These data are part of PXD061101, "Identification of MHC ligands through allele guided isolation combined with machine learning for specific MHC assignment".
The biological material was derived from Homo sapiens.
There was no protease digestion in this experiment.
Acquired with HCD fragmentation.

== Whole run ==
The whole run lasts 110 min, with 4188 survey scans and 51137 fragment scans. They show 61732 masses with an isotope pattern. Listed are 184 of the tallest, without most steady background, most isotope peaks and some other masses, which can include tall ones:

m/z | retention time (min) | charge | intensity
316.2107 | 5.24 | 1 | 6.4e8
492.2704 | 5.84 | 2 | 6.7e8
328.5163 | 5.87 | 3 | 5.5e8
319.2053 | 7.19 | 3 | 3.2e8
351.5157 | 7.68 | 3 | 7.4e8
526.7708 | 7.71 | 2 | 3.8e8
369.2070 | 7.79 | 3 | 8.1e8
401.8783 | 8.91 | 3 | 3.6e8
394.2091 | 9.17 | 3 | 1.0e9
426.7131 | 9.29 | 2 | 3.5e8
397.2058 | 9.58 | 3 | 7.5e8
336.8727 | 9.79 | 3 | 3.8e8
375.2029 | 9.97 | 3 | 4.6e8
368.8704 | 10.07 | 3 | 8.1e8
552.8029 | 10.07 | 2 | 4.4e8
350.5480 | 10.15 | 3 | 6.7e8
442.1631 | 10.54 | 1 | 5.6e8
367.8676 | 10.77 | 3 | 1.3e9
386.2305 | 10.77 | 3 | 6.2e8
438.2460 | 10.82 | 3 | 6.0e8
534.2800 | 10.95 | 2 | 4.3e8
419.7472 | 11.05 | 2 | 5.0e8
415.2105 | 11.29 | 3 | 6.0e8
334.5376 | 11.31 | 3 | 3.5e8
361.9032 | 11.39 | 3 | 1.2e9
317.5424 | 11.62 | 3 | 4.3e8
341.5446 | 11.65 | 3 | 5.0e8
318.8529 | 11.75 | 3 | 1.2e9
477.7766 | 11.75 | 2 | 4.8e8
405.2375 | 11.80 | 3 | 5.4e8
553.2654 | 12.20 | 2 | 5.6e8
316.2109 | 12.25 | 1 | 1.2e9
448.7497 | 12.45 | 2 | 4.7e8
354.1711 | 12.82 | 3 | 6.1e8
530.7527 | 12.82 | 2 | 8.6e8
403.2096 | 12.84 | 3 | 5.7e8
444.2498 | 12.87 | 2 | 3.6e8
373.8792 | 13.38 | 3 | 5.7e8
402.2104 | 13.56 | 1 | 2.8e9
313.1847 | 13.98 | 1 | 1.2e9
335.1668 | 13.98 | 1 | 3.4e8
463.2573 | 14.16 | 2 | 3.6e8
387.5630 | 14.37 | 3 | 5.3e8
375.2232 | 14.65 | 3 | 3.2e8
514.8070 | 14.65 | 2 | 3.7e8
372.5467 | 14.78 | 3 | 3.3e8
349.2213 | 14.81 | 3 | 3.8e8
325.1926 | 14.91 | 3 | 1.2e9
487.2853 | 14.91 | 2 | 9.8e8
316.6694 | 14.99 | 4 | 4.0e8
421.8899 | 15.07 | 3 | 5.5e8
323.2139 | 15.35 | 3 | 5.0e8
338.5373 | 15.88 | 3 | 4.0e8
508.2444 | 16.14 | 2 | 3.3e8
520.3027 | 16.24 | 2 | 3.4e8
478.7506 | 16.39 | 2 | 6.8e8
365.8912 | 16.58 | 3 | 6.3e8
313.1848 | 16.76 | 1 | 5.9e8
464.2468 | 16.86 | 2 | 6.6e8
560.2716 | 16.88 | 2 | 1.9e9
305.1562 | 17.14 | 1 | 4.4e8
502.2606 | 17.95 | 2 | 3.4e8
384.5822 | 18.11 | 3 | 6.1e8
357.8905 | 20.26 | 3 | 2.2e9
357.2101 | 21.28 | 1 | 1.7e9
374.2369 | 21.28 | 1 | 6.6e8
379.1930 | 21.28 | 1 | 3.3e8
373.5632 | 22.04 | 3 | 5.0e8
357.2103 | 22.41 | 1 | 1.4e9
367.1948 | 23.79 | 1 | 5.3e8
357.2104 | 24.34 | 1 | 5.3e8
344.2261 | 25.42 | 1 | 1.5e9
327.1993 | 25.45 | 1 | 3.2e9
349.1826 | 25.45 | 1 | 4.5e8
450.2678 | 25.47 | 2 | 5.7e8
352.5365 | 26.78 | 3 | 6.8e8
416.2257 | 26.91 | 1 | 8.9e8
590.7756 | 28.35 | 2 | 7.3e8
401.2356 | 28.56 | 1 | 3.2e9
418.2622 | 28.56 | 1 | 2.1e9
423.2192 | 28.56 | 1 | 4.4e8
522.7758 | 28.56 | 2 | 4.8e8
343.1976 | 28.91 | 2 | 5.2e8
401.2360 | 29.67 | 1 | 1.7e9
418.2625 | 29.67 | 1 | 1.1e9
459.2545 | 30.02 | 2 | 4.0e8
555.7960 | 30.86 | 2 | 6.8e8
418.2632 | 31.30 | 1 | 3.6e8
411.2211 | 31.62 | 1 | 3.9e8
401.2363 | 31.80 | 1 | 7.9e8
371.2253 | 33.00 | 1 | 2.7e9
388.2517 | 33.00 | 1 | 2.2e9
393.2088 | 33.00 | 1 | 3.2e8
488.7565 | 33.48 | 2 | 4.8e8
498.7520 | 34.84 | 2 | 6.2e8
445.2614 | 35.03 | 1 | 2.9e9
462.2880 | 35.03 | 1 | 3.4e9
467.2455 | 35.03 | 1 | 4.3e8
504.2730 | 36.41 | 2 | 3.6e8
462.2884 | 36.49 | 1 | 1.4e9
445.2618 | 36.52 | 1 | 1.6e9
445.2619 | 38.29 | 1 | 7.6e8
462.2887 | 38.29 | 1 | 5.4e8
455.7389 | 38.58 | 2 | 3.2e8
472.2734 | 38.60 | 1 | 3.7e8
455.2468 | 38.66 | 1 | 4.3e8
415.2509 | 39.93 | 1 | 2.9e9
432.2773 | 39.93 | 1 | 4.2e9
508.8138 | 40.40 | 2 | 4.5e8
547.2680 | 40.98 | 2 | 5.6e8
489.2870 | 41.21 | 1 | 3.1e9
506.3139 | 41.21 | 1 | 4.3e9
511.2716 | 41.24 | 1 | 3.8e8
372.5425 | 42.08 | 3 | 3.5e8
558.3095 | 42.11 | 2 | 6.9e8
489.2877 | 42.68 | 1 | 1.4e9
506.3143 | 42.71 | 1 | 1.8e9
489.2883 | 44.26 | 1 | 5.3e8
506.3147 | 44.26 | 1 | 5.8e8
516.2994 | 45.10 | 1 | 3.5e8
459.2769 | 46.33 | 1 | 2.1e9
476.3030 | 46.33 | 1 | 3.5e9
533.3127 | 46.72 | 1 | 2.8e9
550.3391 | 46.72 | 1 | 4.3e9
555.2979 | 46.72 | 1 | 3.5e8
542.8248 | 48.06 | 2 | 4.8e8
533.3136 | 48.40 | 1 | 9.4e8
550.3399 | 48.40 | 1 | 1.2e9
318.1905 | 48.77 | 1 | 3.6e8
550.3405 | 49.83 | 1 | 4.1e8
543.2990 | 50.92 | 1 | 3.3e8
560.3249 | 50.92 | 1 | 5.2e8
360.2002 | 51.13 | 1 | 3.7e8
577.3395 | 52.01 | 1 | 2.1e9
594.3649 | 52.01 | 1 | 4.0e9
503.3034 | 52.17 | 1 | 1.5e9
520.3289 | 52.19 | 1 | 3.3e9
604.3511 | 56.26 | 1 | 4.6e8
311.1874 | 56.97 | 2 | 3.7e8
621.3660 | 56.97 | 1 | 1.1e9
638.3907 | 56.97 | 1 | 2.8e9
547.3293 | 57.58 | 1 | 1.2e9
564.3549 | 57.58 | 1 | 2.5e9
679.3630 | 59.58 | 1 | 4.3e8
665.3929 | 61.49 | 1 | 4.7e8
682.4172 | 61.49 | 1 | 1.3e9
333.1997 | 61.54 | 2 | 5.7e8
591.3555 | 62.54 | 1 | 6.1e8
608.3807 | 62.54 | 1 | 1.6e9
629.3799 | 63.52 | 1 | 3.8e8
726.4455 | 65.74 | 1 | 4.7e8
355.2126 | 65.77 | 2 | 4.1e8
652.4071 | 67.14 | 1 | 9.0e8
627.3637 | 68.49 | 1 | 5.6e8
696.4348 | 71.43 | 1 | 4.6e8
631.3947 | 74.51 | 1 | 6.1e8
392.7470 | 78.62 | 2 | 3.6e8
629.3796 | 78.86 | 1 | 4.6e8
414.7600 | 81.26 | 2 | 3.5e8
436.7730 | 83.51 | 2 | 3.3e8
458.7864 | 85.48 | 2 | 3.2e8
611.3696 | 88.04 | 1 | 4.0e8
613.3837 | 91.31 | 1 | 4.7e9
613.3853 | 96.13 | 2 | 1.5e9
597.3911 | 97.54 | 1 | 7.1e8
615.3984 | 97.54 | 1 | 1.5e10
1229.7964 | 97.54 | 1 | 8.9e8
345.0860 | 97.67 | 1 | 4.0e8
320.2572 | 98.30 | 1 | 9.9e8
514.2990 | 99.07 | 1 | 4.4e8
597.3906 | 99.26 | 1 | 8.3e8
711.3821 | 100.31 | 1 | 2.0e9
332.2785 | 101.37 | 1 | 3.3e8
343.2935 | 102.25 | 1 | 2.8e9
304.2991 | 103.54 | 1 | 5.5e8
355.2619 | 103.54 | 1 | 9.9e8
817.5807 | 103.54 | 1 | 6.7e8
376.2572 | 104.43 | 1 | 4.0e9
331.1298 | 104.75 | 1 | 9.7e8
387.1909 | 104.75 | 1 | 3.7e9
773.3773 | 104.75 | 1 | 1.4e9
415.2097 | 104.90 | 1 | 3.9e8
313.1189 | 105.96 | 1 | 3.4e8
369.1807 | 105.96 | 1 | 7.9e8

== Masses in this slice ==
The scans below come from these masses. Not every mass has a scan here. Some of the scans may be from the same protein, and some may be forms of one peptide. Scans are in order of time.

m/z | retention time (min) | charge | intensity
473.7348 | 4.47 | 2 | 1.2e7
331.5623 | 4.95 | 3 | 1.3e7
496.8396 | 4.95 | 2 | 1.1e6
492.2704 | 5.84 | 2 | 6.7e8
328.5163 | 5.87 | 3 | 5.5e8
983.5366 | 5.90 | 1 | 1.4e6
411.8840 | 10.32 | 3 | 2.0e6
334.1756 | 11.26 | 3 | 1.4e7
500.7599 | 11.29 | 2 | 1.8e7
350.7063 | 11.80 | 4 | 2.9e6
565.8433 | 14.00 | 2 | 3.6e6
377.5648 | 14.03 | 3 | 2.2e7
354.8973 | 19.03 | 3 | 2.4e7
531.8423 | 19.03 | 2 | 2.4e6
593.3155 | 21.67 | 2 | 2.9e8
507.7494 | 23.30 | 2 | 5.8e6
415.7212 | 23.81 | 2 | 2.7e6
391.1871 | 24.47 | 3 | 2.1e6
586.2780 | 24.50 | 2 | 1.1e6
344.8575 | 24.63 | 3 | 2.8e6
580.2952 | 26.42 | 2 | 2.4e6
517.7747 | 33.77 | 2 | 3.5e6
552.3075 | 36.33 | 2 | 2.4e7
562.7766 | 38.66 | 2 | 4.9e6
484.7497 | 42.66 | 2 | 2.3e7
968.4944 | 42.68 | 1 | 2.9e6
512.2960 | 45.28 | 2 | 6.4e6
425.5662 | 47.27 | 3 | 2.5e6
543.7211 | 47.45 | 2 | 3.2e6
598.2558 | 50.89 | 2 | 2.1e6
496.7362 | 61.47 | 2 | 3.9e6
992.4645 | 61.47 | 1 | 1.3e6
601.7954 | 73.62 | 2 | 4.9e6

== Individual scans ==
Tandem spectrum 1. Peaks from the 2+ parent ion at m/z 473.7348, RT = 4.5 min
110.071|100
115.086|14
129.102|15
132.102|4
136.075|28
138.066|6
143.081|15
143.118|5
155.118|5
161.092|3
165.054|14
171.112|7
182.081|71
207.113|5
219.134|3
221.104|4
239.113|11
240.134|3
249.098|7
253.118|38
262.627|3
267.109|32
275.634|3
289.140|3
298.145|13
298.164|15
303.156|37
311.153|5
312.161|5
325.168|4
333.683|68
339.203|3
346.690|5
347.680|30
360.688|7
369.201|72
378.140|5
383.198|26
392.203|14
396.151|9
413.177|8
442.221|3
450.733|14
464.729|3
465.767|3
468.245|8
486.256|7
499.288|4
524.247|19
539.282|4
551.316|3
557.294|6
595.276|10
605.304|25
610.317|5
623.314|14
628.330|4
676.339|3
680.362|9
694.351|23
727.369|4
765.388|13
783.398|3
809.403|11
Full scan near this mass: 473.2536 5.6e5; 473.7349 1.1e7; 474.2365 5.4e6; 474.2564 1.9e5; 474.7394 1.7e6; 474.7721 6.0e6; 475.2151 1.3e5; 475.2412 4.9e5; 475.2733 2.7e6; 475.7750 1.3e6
Explained peaks: 182.081 y1 +Y, 253.118 y2 +A, 551.316 y5 +KVA, 680.362 y6 +E, 809.403 y7 +E, 267.109 b2 +HE, 396.151 b3 +E, 524.247 b4 +K, 262.627 b4²⁺, 623.314 b5 +V, 312.161 b5²⁺, 694.351 b6 +A, 347.680 b6²⁺, 765.388 b7 +A, 383.198 b7²⁺, 249.098 b2-H2O, 378.140 b3-H2O, 605.304 b5-H2O, 303.156 b5-H2O²⁺, 676.339 b6-H2O, 239.113 a2, 464.729 precursor-H2O²⁺, 115.086 int. AA-CO, 143.081 int. AA, 143.118 int. VA-CO, 171.112 int. VA, 486.256 int. EEKV, 110.071 Imm-H, 136.075 Imm-Y
Sequence: HEEKVAAY (near certain, 99%)
From: Myosin-9 (MYH9, P35579)

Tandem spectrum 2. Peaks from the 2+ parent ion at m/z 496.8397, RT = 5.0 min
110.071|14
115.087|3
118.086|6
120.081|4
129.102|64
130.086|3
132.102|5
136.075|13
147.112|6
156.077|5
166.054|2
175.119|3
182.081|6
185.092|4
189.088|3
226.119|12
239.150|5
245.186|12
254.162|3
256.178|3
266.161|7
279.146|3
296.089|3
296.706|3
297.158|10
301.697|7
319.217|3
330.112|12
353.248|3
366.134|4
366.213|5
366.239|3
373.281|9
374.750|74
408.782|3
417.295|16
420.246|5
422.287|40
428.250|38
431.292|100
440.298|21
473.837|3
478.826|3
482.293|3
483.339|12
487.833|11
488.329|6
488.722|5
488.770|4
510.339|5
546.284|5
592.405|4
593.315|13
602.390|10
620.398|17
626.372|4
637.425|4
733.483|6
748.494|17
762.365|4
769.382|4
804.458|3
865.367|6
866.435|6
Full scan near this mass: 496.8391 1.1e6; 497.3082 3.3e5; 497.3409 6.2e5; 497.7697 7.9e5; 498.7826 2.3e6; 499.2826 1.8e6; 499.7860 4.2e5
Explained peaks: 132.102 y1 +L, 245.186 y2 +L, 373.281 y3 +K, 510.339 y4 +H, 256.178 b2 +VR, 483.339 b4 +VK, 620.398 b5 +H, 748.494 b6 +K, 374.750 b6²⁺, 431.292 b7²⁺ +L, 239.150 b2-NH3, 602.390 b5-H2O, 301.697 b5-H2O²⁺, 366.239 b6-NH3²⁺, 422.287 b7-H2O²⁺, 592.405 a5, 487.833 precursor-H2O²⁺, 488.329 precursor-NH3²⁺, 266.161 int. KH, 110.071 Imm-H
Sequence: VRVKHKLL (near certain, 99%)
From: Succinate--CoA ligase [ADP/GDP-forming] subunit alpha, mitochondrial (SUCLG1, P53597)

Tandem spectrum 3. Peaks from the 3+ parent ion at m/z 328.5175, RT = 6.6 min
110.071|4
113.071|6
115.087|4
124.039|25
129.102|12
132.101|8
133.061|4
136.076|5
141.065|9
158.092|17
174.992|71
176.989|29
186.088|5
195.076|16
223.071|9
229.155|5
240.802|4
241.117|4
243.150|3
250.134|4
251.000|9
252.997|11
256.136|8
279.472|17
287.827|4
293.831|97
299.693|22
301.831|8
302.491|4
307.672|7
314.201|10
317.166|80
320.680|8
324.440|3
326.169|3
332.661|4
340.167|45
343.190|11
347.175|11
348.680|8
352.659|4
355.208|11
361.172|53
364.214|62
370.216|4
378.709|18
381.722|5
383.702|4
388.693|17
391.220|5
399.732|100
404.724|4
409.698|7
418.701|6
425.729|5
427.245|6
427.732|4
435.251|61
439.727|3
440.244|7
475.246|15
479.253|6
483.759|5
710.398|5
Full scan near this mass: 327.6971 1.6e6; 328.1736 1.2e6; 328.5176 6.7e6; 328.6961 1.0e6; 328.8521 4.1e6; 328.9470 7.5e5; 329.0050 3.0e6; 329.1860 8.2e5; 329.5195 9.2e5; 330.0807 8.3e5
Explained peaks: 132.101 y1 +L, 229.155 y2 +P, 299.693 y5²⁺ +RRG, 364.214 y6²⁺ +E, 399.732 y7²⁺ +A, 435.251 y8²⁺ +A, 186.088 b2 +NA, 710.398 y6-NH3, 355.208 y6-H2O²⁺, 391.220 y7-NH3²⁺, 158.092 a2
Sequence: NAAERRGPL (near certain, 99%)
From: HLA class II histocompatibility antigen, DR alpha chain (HLA-DRA, P01903)

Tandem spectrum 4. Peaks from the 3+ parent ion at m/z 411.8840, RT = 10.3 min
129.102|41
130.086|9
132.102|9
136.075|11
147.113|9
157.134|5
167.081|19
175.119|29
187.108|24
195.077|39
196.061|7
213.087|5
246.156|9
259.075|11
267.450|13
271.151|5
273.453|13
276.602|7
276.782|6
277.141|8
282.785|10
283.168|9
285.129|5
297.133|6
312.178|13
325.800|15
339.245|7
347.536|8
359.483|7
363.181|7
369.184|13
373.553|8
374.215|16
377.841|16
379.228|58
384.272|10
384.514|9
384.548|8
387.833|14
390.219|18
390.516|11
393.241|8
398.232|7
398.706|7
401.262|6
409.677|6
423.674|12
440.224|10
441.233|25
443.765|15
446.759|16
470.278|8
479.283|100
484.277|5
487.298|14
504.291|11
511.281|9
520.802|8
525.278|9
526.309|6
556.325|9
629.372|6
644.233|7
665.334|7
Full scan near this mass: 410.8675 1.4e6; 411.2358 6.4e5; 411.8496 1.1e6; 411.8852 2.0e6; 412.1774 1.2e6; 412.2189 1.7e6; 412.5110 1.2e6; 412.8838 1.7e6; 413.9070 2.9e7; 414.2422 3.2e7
Explained peaks: 175.119 y1 +R, 246.156 y2 +A, 374.215 y3 +Q, 487.298 y4 +L, 629.372 y6 +AA, 393.241 y7²⁺ +R, 443.765 y8²⁺ +T, 479.283 y9²⁺ +A, 213.087 b2-CH4SO, 259.075 b2-H2O
Sequence: EM(+15.99)ATRAALQAR (near certain, 99%)
From: Transforming protein RhoA (RHOA, P61586)

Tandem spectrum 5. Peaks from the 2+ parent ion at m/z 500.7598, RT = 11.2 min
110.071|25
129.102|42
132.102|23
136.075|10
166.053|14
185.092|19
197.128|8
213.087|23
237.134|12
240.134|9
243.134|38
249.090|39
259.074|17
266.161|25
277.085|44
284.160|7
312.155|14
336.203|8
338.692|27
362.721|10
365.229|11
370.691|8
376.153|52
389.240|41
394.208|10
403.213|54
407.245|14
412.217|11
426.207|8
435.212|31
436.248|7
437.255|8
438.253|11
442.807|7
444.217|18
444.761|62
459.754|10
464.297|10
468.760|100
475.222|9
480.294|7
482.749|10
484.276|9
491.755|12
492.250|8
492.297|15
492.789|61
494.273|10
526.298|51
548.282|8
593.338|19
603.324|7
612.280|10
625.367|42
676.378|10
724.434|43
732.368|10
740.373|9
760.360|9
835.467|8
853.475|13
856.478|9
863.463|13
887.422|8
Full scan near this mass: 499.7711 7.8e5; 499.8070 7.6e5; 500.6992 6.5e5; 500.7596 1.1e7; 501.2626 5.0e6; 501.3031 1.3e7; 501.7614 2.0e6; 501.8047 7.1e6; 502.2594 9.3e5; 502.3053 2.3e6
Explained peaks: 132.102 y1 +L, 389.240 y3 +KE, 526.298 y4 +H, 625.367 y5 +V, 724.434 y6 +V, 362.721 y6²⁺, 853.475 y7 +E, 277.085 b2 +M(+15.99)E, 376.153 b3 +V, 475.222 b4 +V, 612.280 b5 +H, 740.373 b6 +K, 370.691 b6²⁺, 435.212 b7²⁺ +E, 243.134 y2-H2O, 835.467 y7-H2O, 213.087 b2-CH4SO, 259.074 b2-H2O, 312.155 b3-CH4SO, 548.282 b5-CH4SO, 676.378 b6-CH4SO, 426.207 b7-H2O²⁺, 249.090 a2, 468.760 precursor-CH4SO²⁺, 491.755 precursor-H2O²⁺, 492.250 precursor-NH3²⁺, 237.134 int. VH, 266.161 int. HK, 336.203 int. VVH, 365.229 int. VHK, 464.297 int. VVHK, 494.273 int. VHKE, 110.071 Imm-H
Sequence: M(+15.99)EVVHKEL (near certain, 99%)
From: Protein downstream neighbor of Son (DONSON, Q9NYP3)

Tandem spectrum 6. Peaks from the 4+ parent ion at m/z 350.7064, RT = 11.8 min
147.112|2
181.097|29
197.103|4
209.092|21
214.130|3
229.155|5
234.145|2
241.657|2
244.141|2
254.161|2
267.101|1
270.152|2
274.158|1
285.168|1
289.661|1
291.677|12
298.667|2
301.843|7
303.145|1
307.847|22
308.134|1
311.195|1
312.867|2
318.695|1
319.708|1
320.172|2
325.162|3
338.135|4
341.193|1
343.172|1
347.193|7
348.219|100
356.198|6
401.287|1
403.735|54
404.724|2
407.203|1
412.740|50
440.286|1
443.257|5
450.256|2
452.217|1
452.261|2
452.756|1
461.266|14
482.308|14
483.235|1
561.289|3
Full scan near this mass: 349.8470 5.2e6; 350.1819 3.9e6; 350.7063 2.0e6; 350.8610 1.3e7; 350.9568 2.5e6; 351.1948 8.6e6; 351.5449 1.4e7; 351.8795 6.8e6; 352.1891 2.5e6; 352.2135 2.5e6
Explained peaks: 147.112 y1 +K, 440.286 y7²⁺, 244.141 b2 +RS, 407.203 b3 +Y
Sequence: RSYNYKTIVKK (toss-up, 45%)
From: Zinc finger protein 770 (ZNF770, Q6IQ21), if the peptide is right

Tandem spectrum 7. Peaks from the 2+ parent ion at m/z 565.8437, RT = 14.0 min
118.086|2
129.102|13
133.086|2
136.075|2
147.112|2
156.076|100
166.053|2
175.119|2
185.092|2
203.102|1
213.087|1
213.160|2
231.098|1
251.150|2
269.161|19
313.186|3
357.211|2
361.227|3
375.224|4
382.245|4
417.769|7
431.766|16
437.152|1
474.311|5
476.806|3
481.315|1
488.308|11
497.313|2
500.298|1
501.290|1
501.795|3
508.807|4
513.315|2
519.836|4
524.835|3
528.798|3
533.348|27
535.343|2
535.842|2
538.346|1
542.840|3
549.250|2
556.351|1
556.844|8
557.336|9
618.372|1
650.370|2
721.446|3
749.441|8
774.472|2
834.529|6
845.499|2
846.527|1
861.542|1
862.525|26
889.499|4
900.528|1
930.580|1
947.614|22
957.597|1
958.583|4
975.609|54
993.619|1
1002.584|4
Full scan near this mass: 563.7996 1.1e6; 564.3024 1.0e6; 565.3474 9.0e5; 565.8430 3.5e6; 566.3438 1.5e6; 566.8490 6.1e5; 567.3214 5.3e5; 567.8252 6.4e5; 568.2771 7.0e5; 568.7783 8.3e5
Explained peaks: 156.076 y1 +H, 269.161 y2 +I, 382.245 y3 +L, 481.315 y4 +V, 618.372 y5 +H, 774.472 y6 +R, 889.499 y7 +D, 1002.584 y8 +L, 501.795 y8²⁺, 357.211 b3 +KLD, 513.315 b4 +R, 650.370 b5 +H, 749.441 b6 +V, 375.224 b6²⁺, 862.525 b7 +L, 431.766 b7²⁺, 975.609 b8 +I, 488.308 b8²⁺, 251.150 y2-H2O, 845.499 b7-NH3, 957.597 b8-H2O, 958.583 b8-NH3, 721.446 a6, 834.529 a7, 947.614 a8, 213.160 int. VL
Sequence: KLDRHVLIH (near certain, 99%)
From: Zinc finger protein 770 (ZNF770, Q6IQ21)

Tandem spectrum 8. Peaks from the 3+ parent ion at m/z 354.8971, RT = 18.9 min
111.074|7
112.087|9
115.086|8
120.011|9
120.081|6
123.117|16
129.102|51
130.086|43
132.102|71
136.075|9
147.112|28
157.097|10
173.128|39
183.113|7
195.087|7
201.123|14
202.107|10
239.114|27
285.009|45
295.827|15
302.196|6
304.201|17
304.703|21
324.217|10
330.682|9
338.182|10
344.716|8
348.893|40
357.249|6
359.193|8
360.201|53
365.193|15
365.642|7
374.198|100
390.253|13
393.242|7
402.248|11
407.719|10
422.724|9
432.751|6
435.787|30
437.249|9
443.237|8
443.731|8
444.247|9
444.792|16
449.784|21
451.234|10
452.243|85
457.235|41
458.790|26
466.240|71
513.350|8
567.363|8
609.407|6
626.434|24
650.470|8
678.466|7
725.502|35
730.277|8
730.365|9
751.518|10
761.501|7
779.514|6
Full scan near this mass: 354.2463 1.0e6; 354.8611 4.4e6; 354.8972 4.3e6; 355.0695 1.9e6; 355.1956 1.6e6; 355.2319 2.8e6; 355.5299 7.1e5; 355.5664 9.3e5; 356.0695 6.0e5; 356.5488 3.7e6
Explained peaks: 147.112 y1 +K, 357.249 y3 +PL, 513.350 y4 +R, 626.434 y5 +L, 725.502 y6 +V, 239.114 b2 +HT, 338.182 b3 +V, 437.249 b4 +V, 402.248 b7²⁺ +LRP, 458.790 b8²⁺ +L, 129.102 y1-H2O, 130.086 y1-NH3, 609.407 y5-NH3, 344.716 b6-H2O²⁺, 393.242 b7-H2O²⁺, 449.784 b8-H2O²⁺, 348.893 precursor-H2O³⁺, 112.087 Imm-R-NH3
Sequence: HTVVLRPLK (near certain, 99%)
From: Translocon-associated protein subunit beta (SSR2, P43308)

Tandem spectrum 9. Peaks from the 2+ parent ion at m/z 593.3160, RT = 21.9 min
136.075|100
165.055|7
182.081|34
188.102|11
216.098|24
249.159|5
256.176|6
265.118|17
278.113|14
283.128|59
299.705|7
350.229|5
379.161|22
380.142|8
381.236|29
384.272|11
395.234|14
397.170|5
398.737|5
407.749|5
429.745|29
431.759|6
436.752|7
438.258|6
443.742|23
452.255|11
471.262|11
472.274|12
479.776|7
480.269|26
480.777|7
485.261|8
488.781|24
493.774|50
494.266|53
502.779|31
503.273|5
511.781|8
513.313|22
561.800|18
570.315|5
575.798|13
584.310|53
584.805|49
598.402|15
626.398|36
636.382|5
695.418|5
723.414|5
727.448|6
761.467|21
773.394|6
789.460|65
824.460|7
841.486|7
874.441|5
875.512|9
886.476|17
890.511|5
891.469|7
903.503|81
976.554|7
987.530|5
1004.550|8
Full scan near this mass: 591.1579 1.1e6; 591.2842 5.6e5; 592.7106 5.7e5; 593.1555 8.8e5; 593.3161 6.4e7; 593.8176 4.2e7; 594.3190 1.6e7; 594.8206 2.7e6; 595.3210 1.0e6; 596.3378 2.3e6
Explained peaks: 182.081 y1 +Y, 283.128 y2 +T, 397.170 y3 +N, 256.176 b2 +RV, 384.272 b3 +K, 513.313 b4 +E, 626.398 b5 +I, 789.460 b6 +Y, 395.234 b6²⁺, 903.503 b7 +N, 452.255 b7²⁺, 1004.550 b8 +T, 502.779 b8²⁺, 265.118 y2-H2O, 379.161 y3-H2O, 380.142 y3-NH3, 886.476 b7-NH3, 443.742 b7-NH3²⁺, 987.530 b8-NH3, 493.774 b8-H2O²⁺, 494.266 b8-NH3²⁺, 598.402 a5, 761.467 a6, 875.512 a7, 976.554 a8, 584.310 precursor-H2O²⁺, 584.805 precursor-NH3²⁺, 188.102 int. NT-CO, 216.098 int. NT, 278.113 int. YN, 136.075 Imm-Y
Sequence: RVKEIYNTY (likely, 75%); RVKELYNTY (long shot, 20%)
From: Protein phosphatase EYA1 (EYA1, Q99502) (or a close relative)

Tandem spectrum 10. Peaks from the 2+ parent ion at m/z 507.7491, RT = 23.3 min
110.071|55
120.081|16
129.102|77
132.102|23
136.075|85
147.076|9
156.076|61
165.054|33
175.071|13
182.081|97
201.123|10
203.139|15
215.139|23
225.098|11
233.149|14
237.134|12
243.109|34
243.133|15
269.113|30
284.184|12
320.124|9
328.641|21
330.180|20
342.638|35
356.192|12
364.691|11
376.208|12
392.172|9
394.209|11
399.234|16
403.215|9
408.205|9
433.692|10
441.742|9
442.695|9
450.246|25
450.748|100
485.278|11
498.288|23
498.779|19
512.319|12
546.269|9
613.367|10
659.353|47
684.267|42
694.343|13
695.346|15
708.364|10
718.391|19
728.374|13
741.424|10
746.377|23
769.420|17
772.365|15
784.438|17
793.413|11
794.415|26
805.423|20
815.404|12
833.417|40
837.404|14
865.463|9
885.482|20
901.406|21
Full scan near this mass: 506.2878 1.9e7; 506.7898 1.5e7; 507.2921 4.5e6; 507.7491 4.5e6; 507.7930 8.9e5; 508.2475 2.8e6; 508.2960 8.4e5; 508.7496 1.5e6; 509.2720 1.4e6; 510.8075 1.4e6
Explained peaks: 182.081 y1 +Y, 269.113 y2 +S, 772.365 y6, 901.406 y7 +E, 243.133 b2 +IE, 399.234 b3 +R, 512.319 b4 +I, 659.353 b5 +M(+15.99), 330.180 b5²⁺, 833.417 b7 +SS, 708.364 y6-CH4SO, 837.404 y7-CH4SO, 442.695 y7-NH3²⁺, 728.374 b6-H2O, 364.691 b6-H2O²⁺, 769.420 b7-CH4SO, 815.404 b7-H2O, 408.205 b7-H2O²⁺, 215.139 a2, 805.423 a7, 546.269 int. ERIM(+15.99), 136.075 Imm-Y
Sequence: IERIM(+15.99)SSY (near certain, 99%)
From: ATP-binding cassette sub-family D member 2 (ABCD2, Q9UBJ2) (or a close relative)

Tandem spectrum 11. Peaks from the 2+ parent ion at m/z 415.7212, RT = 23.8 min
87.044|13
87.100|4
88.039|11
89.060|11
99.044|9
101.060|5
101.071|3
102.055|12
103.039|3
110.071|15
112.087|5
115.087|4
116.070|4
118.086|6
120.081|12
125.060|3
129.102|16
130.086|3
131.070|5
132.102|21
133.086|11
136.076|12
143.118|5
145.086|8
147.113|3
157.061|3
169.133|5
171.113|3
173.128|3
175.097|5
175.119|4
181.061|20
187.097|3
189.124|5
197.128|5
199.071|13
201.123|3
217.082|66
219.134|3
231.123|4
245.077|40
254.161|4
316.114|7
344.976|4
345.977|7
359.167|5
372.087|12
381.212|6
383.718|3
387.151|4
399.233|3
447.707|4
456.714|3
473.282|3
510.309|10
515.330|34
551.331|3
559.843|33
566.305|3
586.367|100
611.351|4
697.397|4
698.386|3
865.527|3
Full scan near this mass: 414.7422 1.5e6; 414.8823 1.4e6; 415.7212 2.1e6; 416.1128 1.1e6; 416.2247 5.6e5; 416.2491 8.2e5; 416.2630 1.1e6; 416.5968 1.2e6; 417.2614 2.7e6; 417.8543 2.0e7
Explained peaks: 132.102 y1 +L, 189.124 y2 +G, 515.330 y5 +VRA, 586.367 y6 +A, 245.077 b2 +DE, 316.114 b3 +A, 171.113 y2-H2O, 399.233 y4-NH3, 697.397 y7-H2O, 698.386 y7-NH3, 88.039 a1, 217.082 a2, 102.055 Imm-E, 112.087 Imm-R-NH3
Sequence: DEAVRAGL (very likely, 95%)
From: Plectin (PLEC, Q15149) (or a close relative)

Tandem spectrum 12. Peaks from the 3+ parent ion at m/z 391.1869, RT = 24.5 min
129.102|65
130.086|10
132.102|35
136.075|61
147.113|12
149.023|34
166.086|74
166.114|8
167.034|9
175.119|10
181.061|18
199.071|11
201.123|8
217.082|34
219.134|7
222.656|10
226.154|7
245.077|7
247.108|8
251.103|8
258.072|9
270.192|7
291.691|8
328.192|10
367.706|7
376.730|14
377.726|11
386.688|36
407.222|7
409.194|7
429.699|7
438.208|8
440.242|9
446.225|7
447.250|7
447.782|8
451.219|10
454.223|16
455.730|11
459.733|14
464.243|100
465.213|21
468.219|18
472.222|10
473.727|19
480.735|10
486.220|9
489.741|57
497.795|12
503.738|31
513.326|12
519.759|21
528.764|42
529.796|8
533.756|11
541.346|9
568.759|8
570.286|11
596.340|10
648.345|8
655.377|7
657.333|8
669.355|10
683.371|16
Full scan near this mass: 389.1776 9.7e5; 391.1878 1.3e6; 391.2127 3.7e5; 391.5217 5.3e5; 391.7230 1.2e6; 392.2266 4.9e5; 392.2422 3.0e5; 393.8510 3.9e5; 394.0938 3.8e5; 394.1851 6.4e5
Explained peaks: 166.086 y1 +F, 657.333 y5, 407.222 y6²⁺ +R, 464.243 y7²⁺ +N, 528.764 y8²⁺ +E, 245.077 b2 +DE, 386.688 b6²⁺, 468.219 b7²⁺ +Y, 503.738 b8²⁺ +A, 455.730 y7-NH3²⁺, 519.759 y8-H2O²⁺, 217.082 a2, 136.075 Imm-Y
Sequence: DENRTRYAF (near certain, 99%)
From: RNA-binding protein 12B (RBM12B, Q8IXT5)

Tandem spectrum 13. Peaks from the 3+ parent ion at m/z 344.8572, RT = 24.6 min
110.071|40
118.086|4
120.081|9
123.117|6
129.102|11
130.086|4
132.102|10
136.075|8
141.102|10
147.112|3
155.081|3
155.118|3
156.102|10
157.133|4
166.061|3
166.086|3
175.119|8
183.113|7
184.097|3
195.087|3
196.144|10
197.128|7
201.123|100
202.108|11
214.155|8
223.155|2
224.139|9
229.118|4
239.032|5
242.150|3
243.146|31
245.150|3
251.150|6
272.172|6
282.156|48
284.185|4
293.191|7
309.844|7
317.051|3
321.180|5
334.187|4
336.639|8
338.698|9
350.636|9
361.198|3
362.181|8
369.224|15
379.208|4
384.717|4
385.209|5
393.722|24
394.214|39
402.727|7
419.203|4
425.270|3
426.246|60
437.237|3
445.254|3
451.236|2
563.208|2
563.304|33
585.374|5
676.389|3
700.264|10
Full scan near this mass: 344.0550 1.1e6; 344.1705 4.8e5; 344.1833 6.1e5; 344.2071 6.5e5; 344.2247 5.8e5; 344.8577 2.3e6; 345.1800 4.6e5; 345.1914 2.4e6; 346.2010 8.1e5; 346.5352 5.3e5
Explained peaks: 272.172 y2 +RP, 369.224 y3 +P, 426.246 y4 +G, 563.304 y5 +H, 282.156 y5²⁺, 676.389 y6 +L, 338.698 y6²⁺, 402.727 y8²⁺ +AG, 229.118 b2 +EV, 394.214 y8-NH3²⁺, 201.123 a2, 155.081 int. GP, 195.087 int. HG, 223.155 int. LH-CO, 242.150 int. AGL, 251.150 int. LH, 379.208 int. AGLH, 110.071 Imm-H
Sequence: EVAGLHGPRP (near certain, 99%)
From: Calpain-15 (CAPN15, O75808)

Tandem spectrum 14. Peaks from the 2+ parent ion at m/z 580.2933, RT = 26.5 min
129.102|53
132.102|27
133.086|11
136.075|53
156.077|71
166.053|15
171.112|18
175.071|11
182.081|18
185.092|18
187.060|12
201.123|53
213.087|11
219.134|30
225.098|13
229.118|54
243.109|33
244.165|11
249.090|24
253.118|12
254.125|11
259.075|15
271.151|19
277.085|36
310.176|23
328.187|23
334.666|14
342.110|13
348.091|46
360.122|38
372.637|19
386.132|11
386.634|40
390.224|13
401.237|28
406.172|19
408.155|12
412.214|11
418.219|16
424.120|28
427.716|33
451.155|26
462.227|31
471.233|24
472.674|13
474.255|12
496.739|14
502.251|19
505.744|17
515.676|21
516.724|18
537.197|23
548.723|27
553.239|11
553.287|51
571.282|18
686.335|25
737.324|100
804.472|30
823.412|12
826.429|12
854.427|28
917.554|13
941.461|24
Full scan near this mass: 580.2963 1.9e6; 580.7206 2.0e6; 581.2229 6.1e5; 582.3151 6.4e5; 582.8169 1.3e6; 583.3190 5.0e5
Explained peaks: 132.102 y1 +L, 219.134 y2 +S, 474.255 y5 +PAS, 502.251 b4, 686.335 b6 +PS, 854.427 b8 +PA, 427.716 b8²⁺, 941.461 b9 +S, 471.233 b9²⁺, 201.123 y2-H2O, 334.666 b6-H2O²⁺, 462.227 b9-H2O²⁺, 505.744 b10-H2O²⁺, 826.429 a8
Sequence: (-17.03)-QPHRPSPASSL (toss-up, 55%)
From: SH3 and PX domain-containing protein 2A (SH3PXD2A, Q5TCZ1), if the peptide is right

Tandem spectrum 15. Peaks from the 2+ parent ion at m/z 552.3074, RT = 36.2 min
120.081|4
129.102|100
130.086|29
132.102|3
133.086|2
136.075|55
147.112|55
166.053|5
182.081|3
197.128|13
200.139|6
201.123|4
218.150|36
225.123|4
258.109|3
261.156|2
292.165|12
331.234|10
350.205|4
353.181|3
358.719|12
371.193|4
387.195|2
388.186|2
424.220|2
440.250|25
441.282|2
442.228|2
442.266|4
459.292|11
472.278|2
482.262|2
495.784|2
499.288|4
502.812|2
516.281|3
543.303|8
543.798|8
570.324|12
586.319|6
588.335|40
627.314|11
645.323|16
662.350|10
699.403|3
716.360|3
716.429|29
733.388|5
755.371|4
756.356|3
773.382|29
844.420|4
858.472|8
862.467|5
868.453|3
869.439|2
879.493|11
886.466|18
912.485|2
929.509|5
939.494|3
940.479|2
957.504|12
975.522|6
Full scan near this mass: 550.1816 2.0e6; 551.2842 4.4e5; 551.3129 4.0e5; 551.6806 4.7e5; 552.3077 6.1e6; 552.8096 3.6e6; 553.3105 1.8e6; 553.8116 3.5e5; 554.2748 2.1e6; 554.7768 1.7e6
Explained peaks: 147.112 y1 +K, 218.150 y2 +A, 331.234 y3 +L, 459.292 y4 +Q, 588.335 y5 +E, 716.429 y6 +K, 358.719 y6²⁺, 879.493 y7 +Y, 440.250 y7²⁺, 225.123 b2 +(-17.03)-QL, 388.186 b3 +Y, 516.281 b4 +K, 645.323 b5 +E, 773.382 b6 +Q, 387.195 b6²⁺, 886.466 b7 +L, 957.504 b8 +A, 129.102 y1-H2O, 130.086 y1-NH3, 200.139 y2-H2O, 201.123 y2-NH3, 441.282 y4-H2O, 442.266 y4-NH3, 570.324 y5-H2O, 699.403 y6-NH3, 350.205 y6-NH3²⁺, 862.467 y7-NH3, 627.314 b5-H2O, 755.371 b6-H2O, 756.356 b6-NH3, 868.453 b7-H2O, 869.439 b7-NH3, 939.494 b8-H2O, 940.479 b8-NH3, 197.128 a2, 858.472 a7, 929.509 a8, 543.303 precursor-H2O²⁺, 543.798 precursor-NH3²⁺, 258.109 int. EQ, 292.165 int. YK, 353.181 int. EQL-H2O, 371.193 int. EQL, 442.228 int. EQLA, 499.288 int. KEQL, 136.075 Imm-Y
Sequence: (-17.03)-QLYKEQLAK (near certain, 99%)
From: Myosin-9 (MYH9, P35579)

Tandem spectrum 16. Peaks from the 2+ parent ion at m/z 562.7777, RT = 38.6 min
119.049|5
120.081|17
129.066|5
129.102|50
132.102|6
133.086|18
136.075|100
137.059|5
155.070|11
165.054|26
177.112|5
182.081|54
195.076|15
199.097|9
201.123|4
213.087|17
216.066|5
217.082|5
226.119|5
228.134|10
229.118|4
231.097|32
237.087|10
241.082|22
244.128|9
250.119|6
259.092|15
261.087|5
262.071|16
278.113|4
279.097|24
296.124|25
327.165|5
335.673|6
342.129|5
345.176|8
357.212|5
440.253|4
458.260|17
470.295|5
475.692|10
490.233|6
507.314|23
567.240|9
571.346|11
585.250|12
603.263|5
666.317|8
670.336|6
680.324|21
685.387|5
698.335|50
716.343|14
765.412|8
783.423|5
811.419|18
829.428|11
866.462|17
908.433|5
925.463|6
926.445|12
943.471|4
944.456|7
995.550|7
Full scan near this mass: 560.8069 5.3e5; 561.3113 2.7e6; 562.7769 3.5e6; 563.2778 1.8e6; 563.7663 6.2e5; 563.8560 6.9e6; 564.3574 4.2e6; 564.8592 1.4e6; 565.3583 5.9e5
Explained peaks: 182.081 y1 +Y, 296.124 y2 +N, 765.412 y6, 866.462 y7 +T, 259.092 b2 +EE, 603.263 b5 +TDK, 716.343 b6 +I, 829.428 b7 +I, 943.471 b8 +N, 278.113 y2-H2O, 279.097 y2-NH3, 241.082 b2-H2O, 342.129 b3-H2O, 585.250 b5-H2O, 698.335 b6-H2O, 811.419 b7-H2O, 925.463 b8-H2O, 926.445 b8-NH3, 231.097 a2, 217.082 int. TD, 228.134 int. IN, 244.128 int. DK, 327.165 int. TDK-H2O, 345.176 int. TDK, 357.212 int. DKI, 458.260 int. TDKI, 470.295 int. DKII, 136.075 Imm-Y
Sequence: EETDKIINY (near certain, 99%)
From: Nuclear receptor coactivator 5 (NCOA5, Q9HCD5)

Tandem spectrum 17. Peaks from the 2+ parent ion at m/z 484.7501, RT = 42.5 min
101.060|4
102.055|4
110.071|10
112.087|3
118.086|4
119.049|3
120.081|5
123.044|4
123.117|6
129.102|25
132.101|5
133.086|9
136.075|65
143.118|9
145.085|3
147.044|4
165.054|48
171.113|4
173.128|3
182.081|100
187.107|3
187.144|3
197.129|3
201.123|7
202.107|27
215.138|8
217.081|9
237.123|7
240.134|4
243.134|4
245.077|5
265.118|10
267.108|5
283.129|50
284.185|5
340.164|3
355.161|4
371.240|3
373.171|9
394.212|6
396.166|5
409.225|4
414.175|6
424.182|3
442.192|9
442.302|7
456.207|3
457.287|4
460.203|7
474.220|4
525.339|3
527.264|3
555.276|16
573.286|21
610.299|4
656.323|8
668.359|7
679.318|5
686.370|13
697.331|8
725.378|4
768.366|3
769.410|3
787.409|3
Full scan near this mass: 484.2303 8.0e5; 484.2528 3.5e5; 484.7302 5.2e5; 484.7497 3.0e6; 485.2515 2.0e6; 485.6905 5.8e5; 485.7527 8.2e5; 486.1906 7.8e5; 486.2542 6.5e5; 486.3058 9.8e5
Explained peaks: 182.081 y1 +Y, 283.129 y2 +T, 245.077 b2 +DE, 373.171 b3 +K, 460.203 b4 +S, 573.286 b5 +I, 686.370 b6 +I, 394.212 b7²⁺ +T, 265.118 y2-H2O, 355.161 b3-H2O, 442.192 b4-H2O, 555.276 b5-H2O, 668.359 b6-H2O, 769.410 b7-H2O, 217.081 a2, 173.128 int. SI-CO, 187.144 int. IT-CO, 197.129 int. IT-H2O, 201.123 int. SI, 215.138 int. IT, 442.302 int. KSII, 102.055 Imm-E, 136.075 Imm-Y
Sequence: DEKSIITY (very likely, 95%)
From: Plectin (PLEC, Q15149) (or a close relative)

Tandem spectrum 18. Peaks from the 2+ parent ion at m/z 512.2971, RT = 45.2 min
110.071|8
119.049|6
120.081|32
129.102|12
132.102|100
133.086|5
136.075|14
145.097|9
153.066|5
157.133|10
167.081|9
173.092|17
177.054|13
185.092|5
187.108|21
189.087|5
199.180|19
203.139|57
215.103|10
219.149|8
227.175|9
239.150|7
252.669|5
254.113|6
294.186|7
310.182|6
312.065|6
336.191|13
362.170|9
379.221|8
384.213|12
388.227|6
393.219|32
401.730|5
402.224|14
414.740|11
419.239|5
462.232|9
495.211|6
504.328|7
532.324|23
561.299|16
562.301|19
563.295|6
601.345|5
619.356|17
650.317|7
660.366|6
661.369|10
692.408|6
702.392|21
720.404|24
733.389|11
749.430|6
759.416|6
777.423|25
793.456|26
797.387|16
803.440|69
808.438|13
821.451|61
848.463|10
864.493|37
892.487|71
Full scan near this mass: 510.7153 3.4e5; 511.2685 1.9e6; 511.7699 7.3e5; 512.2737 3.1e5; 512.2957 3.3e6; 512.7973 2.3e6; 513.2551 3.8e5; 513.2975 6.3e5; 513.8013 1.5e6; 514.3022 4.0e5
Explained peaks: 132.102 y1 +L, 203.139 y2 +A, 419.239 b3 +VRY, 532.324 b4 +I, 619.356 b5 +S, 310.182 b5²⁺, 720.404 b6 +T, 821.451 b7 +T, 892.487 b8 +A, 239.150 b2-NH3, 601.345 b5-H2O, 702.392 b6-H2O, 803.440 b7-H2O, 402.224 b7-H2O²⁺, 504.328 a4, 692.408 a6, 793.456 a7, 864.493 a8, 145.097 int. TA-CO, 173.092 int. TA, 189.087 int. ST, 136.075 Imm-Y
Sequence: VRYISTTAL (near certain, 99%)
From: Ubiquitin carboxyl-terminal hydrolase 53 (USP53, Q70EK8)

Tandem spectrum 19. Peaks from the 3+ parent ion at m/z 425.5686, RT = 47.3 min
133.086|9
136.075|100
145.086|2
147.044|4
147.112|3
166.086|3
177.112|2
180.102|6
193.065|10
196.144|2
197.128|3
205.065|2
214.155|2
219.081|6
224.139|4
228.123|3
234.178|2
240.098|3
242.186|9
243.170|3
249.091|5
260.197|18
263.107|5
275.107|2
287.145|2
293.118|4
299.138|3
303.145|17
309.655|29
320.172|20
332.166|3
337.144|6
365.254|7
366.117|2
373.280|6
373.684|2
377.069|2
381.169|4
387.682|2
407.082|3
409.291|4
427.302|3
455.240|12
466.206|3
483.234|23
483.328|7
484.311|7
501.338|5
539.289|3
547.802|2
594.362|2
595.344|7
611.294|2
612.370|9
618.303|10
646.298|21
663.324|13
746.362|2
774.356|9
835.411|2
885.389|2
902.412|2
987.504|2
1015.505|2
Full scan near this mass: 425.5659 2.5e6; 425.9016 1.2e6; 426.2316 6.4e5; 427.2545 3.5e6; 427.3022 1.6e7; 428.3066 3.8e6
Explained peaks: 260.197 y2 +KL, 373.280 y3 +L, 501.338 y4 +Q, 320.172 b2 +YR, 483.234 b3 +Y, 646.298 b4 +Y, 774.356 b5 +Q, 387.682 b5²⁺, 902.412 b6 +Q, 1015.505 b7 +L, 242.186 y2-H2O, 243.170 y2-NH3, 483.328 y4-H2O, 484.311 y4-NH3, 612.370 y5-NH3, 547.802 y8-NH3²⁺, 303.145 b2-NH3, 466.206 b3-NH3, 885.389 b6-NH3, 455.240 a3, 618.303 a4, 746.362 a5, 987.504 a7, 611.294 int. RYYQ, 136.075 Imm-Y
Sequence: YRYYQQLKL (near certain, 99%)
From: Equilibrative nucleoside transporter 1 (SLC29A1, Q99808)

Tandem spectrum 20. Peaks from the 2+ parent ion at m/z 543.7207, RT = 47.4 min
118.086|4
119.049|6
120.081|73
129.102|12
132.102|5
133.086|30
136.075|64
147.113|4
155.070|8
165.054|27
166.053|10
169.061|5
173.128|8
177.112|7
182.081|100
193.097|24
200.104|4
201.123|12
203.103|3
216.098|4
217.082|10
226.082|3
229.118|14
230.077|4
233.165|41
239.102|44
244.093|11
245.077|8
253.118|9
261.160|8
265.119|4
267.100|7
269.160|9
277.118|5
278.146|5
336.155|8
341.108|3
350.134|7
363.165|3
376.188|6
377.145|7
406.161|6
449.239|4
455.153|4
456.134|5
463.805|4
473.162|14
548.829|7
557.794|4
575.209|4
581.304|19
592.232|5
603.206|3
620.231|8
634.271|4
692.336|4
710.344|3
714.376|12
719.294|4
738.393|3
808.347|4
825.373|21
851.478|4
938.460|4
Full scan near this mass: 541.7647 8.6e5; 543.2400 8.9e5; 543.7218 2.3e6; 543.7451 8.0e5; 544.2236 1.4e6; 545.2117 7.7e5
Explained peaks: 182.081 y1 +Y, 239.102 y2 +G, 244.093 b2 +NE, 473.162 b4 +ND, 620.231 b5 +F, 719.294 b6 +V, 350.134 y3-H2O, 226.082 b2-H2O, 341.108 b3-NH3, 455.153 b4-H2O, 456.134 b4-NH3, 603.206 b5-NH3, 216.098 a2, 592.232 a5, 201.123 int. VE-CO, 229.118 int. VE, 230.077 int. ND, 376.188 int. FVE, 377.145 int. NDF, 120.081 Imm-F, 136.075 Imm-Y
Sequence: NENDFVEGY (near certain, 99%)
From: Chondroitin sulfate N-acetylgalactosaminyltransferase 2 (CSGALNACT2, Q8N6G5)

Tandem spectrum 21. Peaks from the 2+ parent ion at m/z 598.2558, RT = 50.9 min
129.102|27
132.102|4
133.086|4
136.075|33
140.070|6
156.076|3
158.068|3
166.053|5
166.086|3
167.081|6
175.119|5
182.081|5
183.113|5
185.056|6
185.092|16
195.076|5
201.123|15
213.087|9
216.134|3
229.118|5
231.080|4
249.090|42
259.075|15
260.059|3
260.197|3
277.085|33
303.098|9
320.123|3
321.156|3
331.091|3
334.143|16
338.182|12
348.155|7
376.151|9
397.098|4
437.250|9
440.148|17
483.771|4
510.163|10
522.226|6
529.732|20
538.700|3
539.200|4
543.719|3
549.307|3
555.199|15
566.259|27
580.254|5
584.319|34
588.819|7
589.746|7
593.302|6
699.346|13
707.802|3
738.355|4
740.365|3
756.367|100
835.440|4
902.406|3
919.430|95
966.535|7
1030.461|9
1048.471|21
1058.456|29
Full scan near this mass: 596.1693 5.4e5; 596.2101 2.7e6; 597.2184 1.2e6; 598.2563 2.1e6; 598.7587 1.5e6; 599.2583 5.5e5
Explained peaks: 182.081 y1 +Y, 338.182 y2 +R, 437.250 y3 +V, 584.319 y4 +F, 699.346 y5 +D, 756.367 y6 +G, 919.430 y7 +Y, 1048.471 y8 +E, 277.085 b2 +M(+15.99)E, 440.148 b3 +Y, 321.156 y2-NH3, 738.355 y6-H2O, 902.406 y7-NH3, 1030.461 y8-H2O, 213.087 b2-CH4SO, 259.075 b2-H2O, 376.151 b3-CH4SO, 249.090 a2, 566.259 precursor-CH4SO²⁺, 589.746 precursor-NH3²⁺, 320.123 int. GDF, 136.075 Imm-Y
Sequence: M(+15.99)EYGDFVRY (near certain, 99%)
From: Calpain-15 (CAPN15, O75808)

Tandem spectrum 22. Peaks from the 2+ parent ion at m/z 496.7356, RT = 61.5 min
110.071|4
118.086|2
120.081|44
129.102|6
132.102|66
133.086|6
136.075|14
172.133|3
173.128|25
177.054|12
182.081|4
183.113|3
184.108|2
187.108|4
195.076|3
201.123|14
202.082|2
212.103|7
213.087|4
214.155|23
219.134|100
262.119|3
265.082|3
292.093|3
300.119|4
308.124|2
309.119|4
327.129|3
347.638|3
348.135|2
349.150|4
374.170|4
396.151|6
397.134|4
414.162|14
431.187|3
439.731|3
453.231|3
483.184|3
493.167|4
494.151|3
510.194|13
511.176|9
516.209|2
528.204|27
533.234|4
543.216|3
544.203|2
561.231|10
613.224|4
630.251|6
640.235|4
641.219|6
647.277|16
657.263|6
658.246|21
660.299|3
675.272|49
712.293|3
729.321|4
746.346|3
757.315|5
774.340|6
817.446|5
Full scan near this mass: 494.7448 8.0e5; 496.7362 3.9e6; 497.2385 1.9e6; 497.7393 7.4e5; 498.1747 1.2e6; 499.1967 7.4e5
Explained peaks: 132.102 y1 +L, 219.134 y2 +S, 212.103 b2 +NP, 327.129 b3 +D, 414.162 b4 +S, 528.204 b5 +N, 675.272 b6 +F, 774.340 b7 +V, 201.123 y2-H2O, 195.076 b2-NH3, 309.119 b3-H2O, 396.151 b4-H2O, 397.134 b4-NH3, 510.194 b5-H2O, 511.176 b5-NH3, 657.263 b6-H2O, 658.246 b6-NH3, 757.315 b7-NH3, 184.108 a2, 647.277 a6, 746.346 a7, 187.108 int. VS, 202.082 int. SN, 213.087 int. PD, 262.119 int. NF, 300.119 int. PDS, 349.150 int. SNF, 561.231 int. PDSNF, 660.299 int. PDSNFV, 120.081 Imm-F
Sequence: NPDSNFVSL (near certain, 99%)
From: Integrin alpha-8 (ITGA8, P53708)

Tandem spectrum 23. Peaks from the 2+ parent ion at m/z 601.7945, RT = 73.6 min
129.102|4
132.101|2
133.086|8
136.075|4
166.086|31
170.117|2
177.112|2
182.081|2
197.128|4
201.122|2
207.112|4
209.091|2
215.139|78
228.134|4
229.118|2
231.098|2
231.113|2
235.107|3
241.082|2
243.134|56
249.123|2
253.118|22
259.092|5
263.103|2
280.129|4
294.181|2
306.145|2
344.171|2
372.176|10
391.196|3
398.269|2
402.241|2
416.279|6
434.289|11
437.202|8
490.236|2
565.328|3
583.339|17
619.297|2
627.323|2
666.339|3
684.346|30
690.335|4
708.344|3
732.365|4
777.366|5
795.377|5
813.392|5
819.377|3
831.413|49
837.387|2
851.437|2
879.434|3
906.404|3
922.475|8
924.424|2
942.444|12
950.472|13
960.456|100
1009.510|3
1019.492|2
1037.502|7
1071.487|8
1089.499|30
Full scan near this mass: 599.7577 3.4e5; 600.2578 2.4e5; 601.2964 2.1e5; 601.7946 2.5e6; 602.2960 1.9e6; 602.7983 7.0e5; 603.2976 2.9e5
Explained peaks: 166.086 y1 +F, 253.118 y2 +S, 627.323 y5 +RFA, 684.346 y6 +G, 831.413 y7 +F, 960.456 y8 +E, 1089.499 y9 +E, 243.134 b2 +LE, 372.176 b3 +E, 732.365 b6 +FGR, 879.434 b7 +F, 950.472 b8 +A, 1037.502 b9 +S, 235.107 y2-H2O, 306.145 y3-H2O, 666.339 y6-H2O, 942.444 y8-H2O, 1071.487 y9-H2O, 1019.492 b9-H2O, 215.139 a2, 851.437 a7, 922.475 a8, 1009.510 a9, 231.098 int. EE-CO, 241.082 int. EE-H2O, 259.092 int. EE
Sequence: LEEFGRFASF (near certain, 99%)
From: HLA class II histocompatibility antigen, DR alpha chain (HLA-DRA, P01903)

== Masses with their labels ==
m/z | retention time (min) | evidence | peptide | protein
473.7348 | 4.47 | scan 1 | HEEKVAAY | MYH9
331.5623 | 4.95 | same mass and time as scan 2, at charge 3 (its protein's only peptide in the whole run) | VRVKHKLL | SUCLG1 (rests on one peptide)
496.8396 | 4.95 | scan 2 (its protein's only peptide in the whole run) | VRVKHKLL | SUCLG1 (rests on one peptide)
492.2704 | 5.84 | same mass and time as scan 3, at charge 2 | NAAERRGPL | HLA-DRA
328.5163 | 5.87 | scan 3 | NAAERRGPL | HLA-DRA
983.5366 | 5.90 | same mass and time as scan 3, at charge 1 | NAAERRGPL | HLA-DRA
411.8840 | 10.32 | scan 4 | EM(+15.99)ATRAALQAR | RHOA
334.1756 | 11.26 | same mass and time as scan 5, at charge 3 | M(+15.99)EVVHKEL | DONSON
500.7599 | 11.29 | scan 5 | M(+15.99)EVVHKEL | DONSON
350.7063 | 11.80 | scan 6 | RSYNYKTIVKK (only a guess) | ZNF770, if the peptide is right
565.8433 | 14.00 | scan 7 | KLDRHVLIH | ZNF770
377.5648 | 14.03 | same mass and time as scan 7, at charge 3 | KLDRHVLIH | ZNF770
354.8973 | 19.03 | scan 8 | HTVVLRPLK | SSR2
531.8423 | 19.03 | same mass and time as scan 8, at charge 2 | HTVVLRPLK | SSR2
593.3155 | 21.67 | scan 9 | RVKEIYNTY (I or L uncertain) | EYA1 (or a close relative)
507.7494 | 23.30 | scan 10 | IERIM(+15.99)SSY | ABCD2 (or a close relative)
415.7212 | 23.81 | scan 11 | DEAVRAGL | PLEC (or a close relative)
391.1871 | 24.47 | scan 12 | DENRTRYAF | RBM12B
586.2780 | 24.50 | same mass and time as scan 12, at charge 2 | DENRTRYAF | RBM12B
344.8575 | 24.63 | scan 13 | EVAGLHGPRP | CAPN15
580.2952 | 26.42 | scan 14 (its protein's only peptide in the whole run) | (-17.03)-QPHRPSPASSL (uncertain) | SH3PXD2A, if the peptide is right (rests on one peptide)
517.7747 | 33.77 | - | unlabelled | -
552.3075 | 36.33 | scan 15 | (-17.03)-QLYKEQLAK | MYH9
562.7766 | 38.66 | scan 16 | EETDKIINY | NCOA5
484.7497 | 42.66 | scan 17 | DEKSIITY | PLEC (or a close relative)
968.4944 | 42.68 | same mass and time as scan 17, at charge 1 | DEKSIITY | PLEC (or a close relative)
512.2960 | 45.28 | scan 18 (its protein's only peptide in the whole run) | VRYISTTAL | USP53 (rests on one peptide)
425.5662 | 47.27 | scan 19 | YRYYQQLKL | SLC29A1
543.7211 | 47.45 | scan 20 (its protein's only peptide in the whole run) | NENDFVEGY | CSGALNACT2 (rests on one peptide)
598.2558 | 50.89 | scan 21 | M(+15.99)EYGDFVRY | CAPN15
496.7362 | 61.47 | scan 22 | NPDSNFVSL | ITGA8
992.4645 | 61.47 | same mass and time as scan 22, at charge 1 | NPDSNFVSL | ITGA8
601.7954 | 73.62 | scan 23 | LEEFGRFASF | HLA-DRA

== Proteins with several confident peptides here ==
- Scans 1 and 15: 2 peptides of Myosin-9 (MYH9, P35579). These scans cover residues 648-656 and 1401-1408 of its 1960 residues.
- Scans 3 and 23: 2 peptides of HLA class II histocompatibility antigen, DR alpha chain (HLA-DRA, P01903). These scans cover residues 70-79 and 246-254 of its 254 residues.
- Scans 11 and 17: 2 peptides of Plectin (PLEC, Q15149). These scans cover residues 384-391 and 3216-3223 of its 4684 residues. Each could also come from a close relative.
- Scans 13 and 21: 2 peptides of Calpain-15 (CAPN15, O75808). These scans cover residues 775-783 and 1076-1085 of its 1086 residues.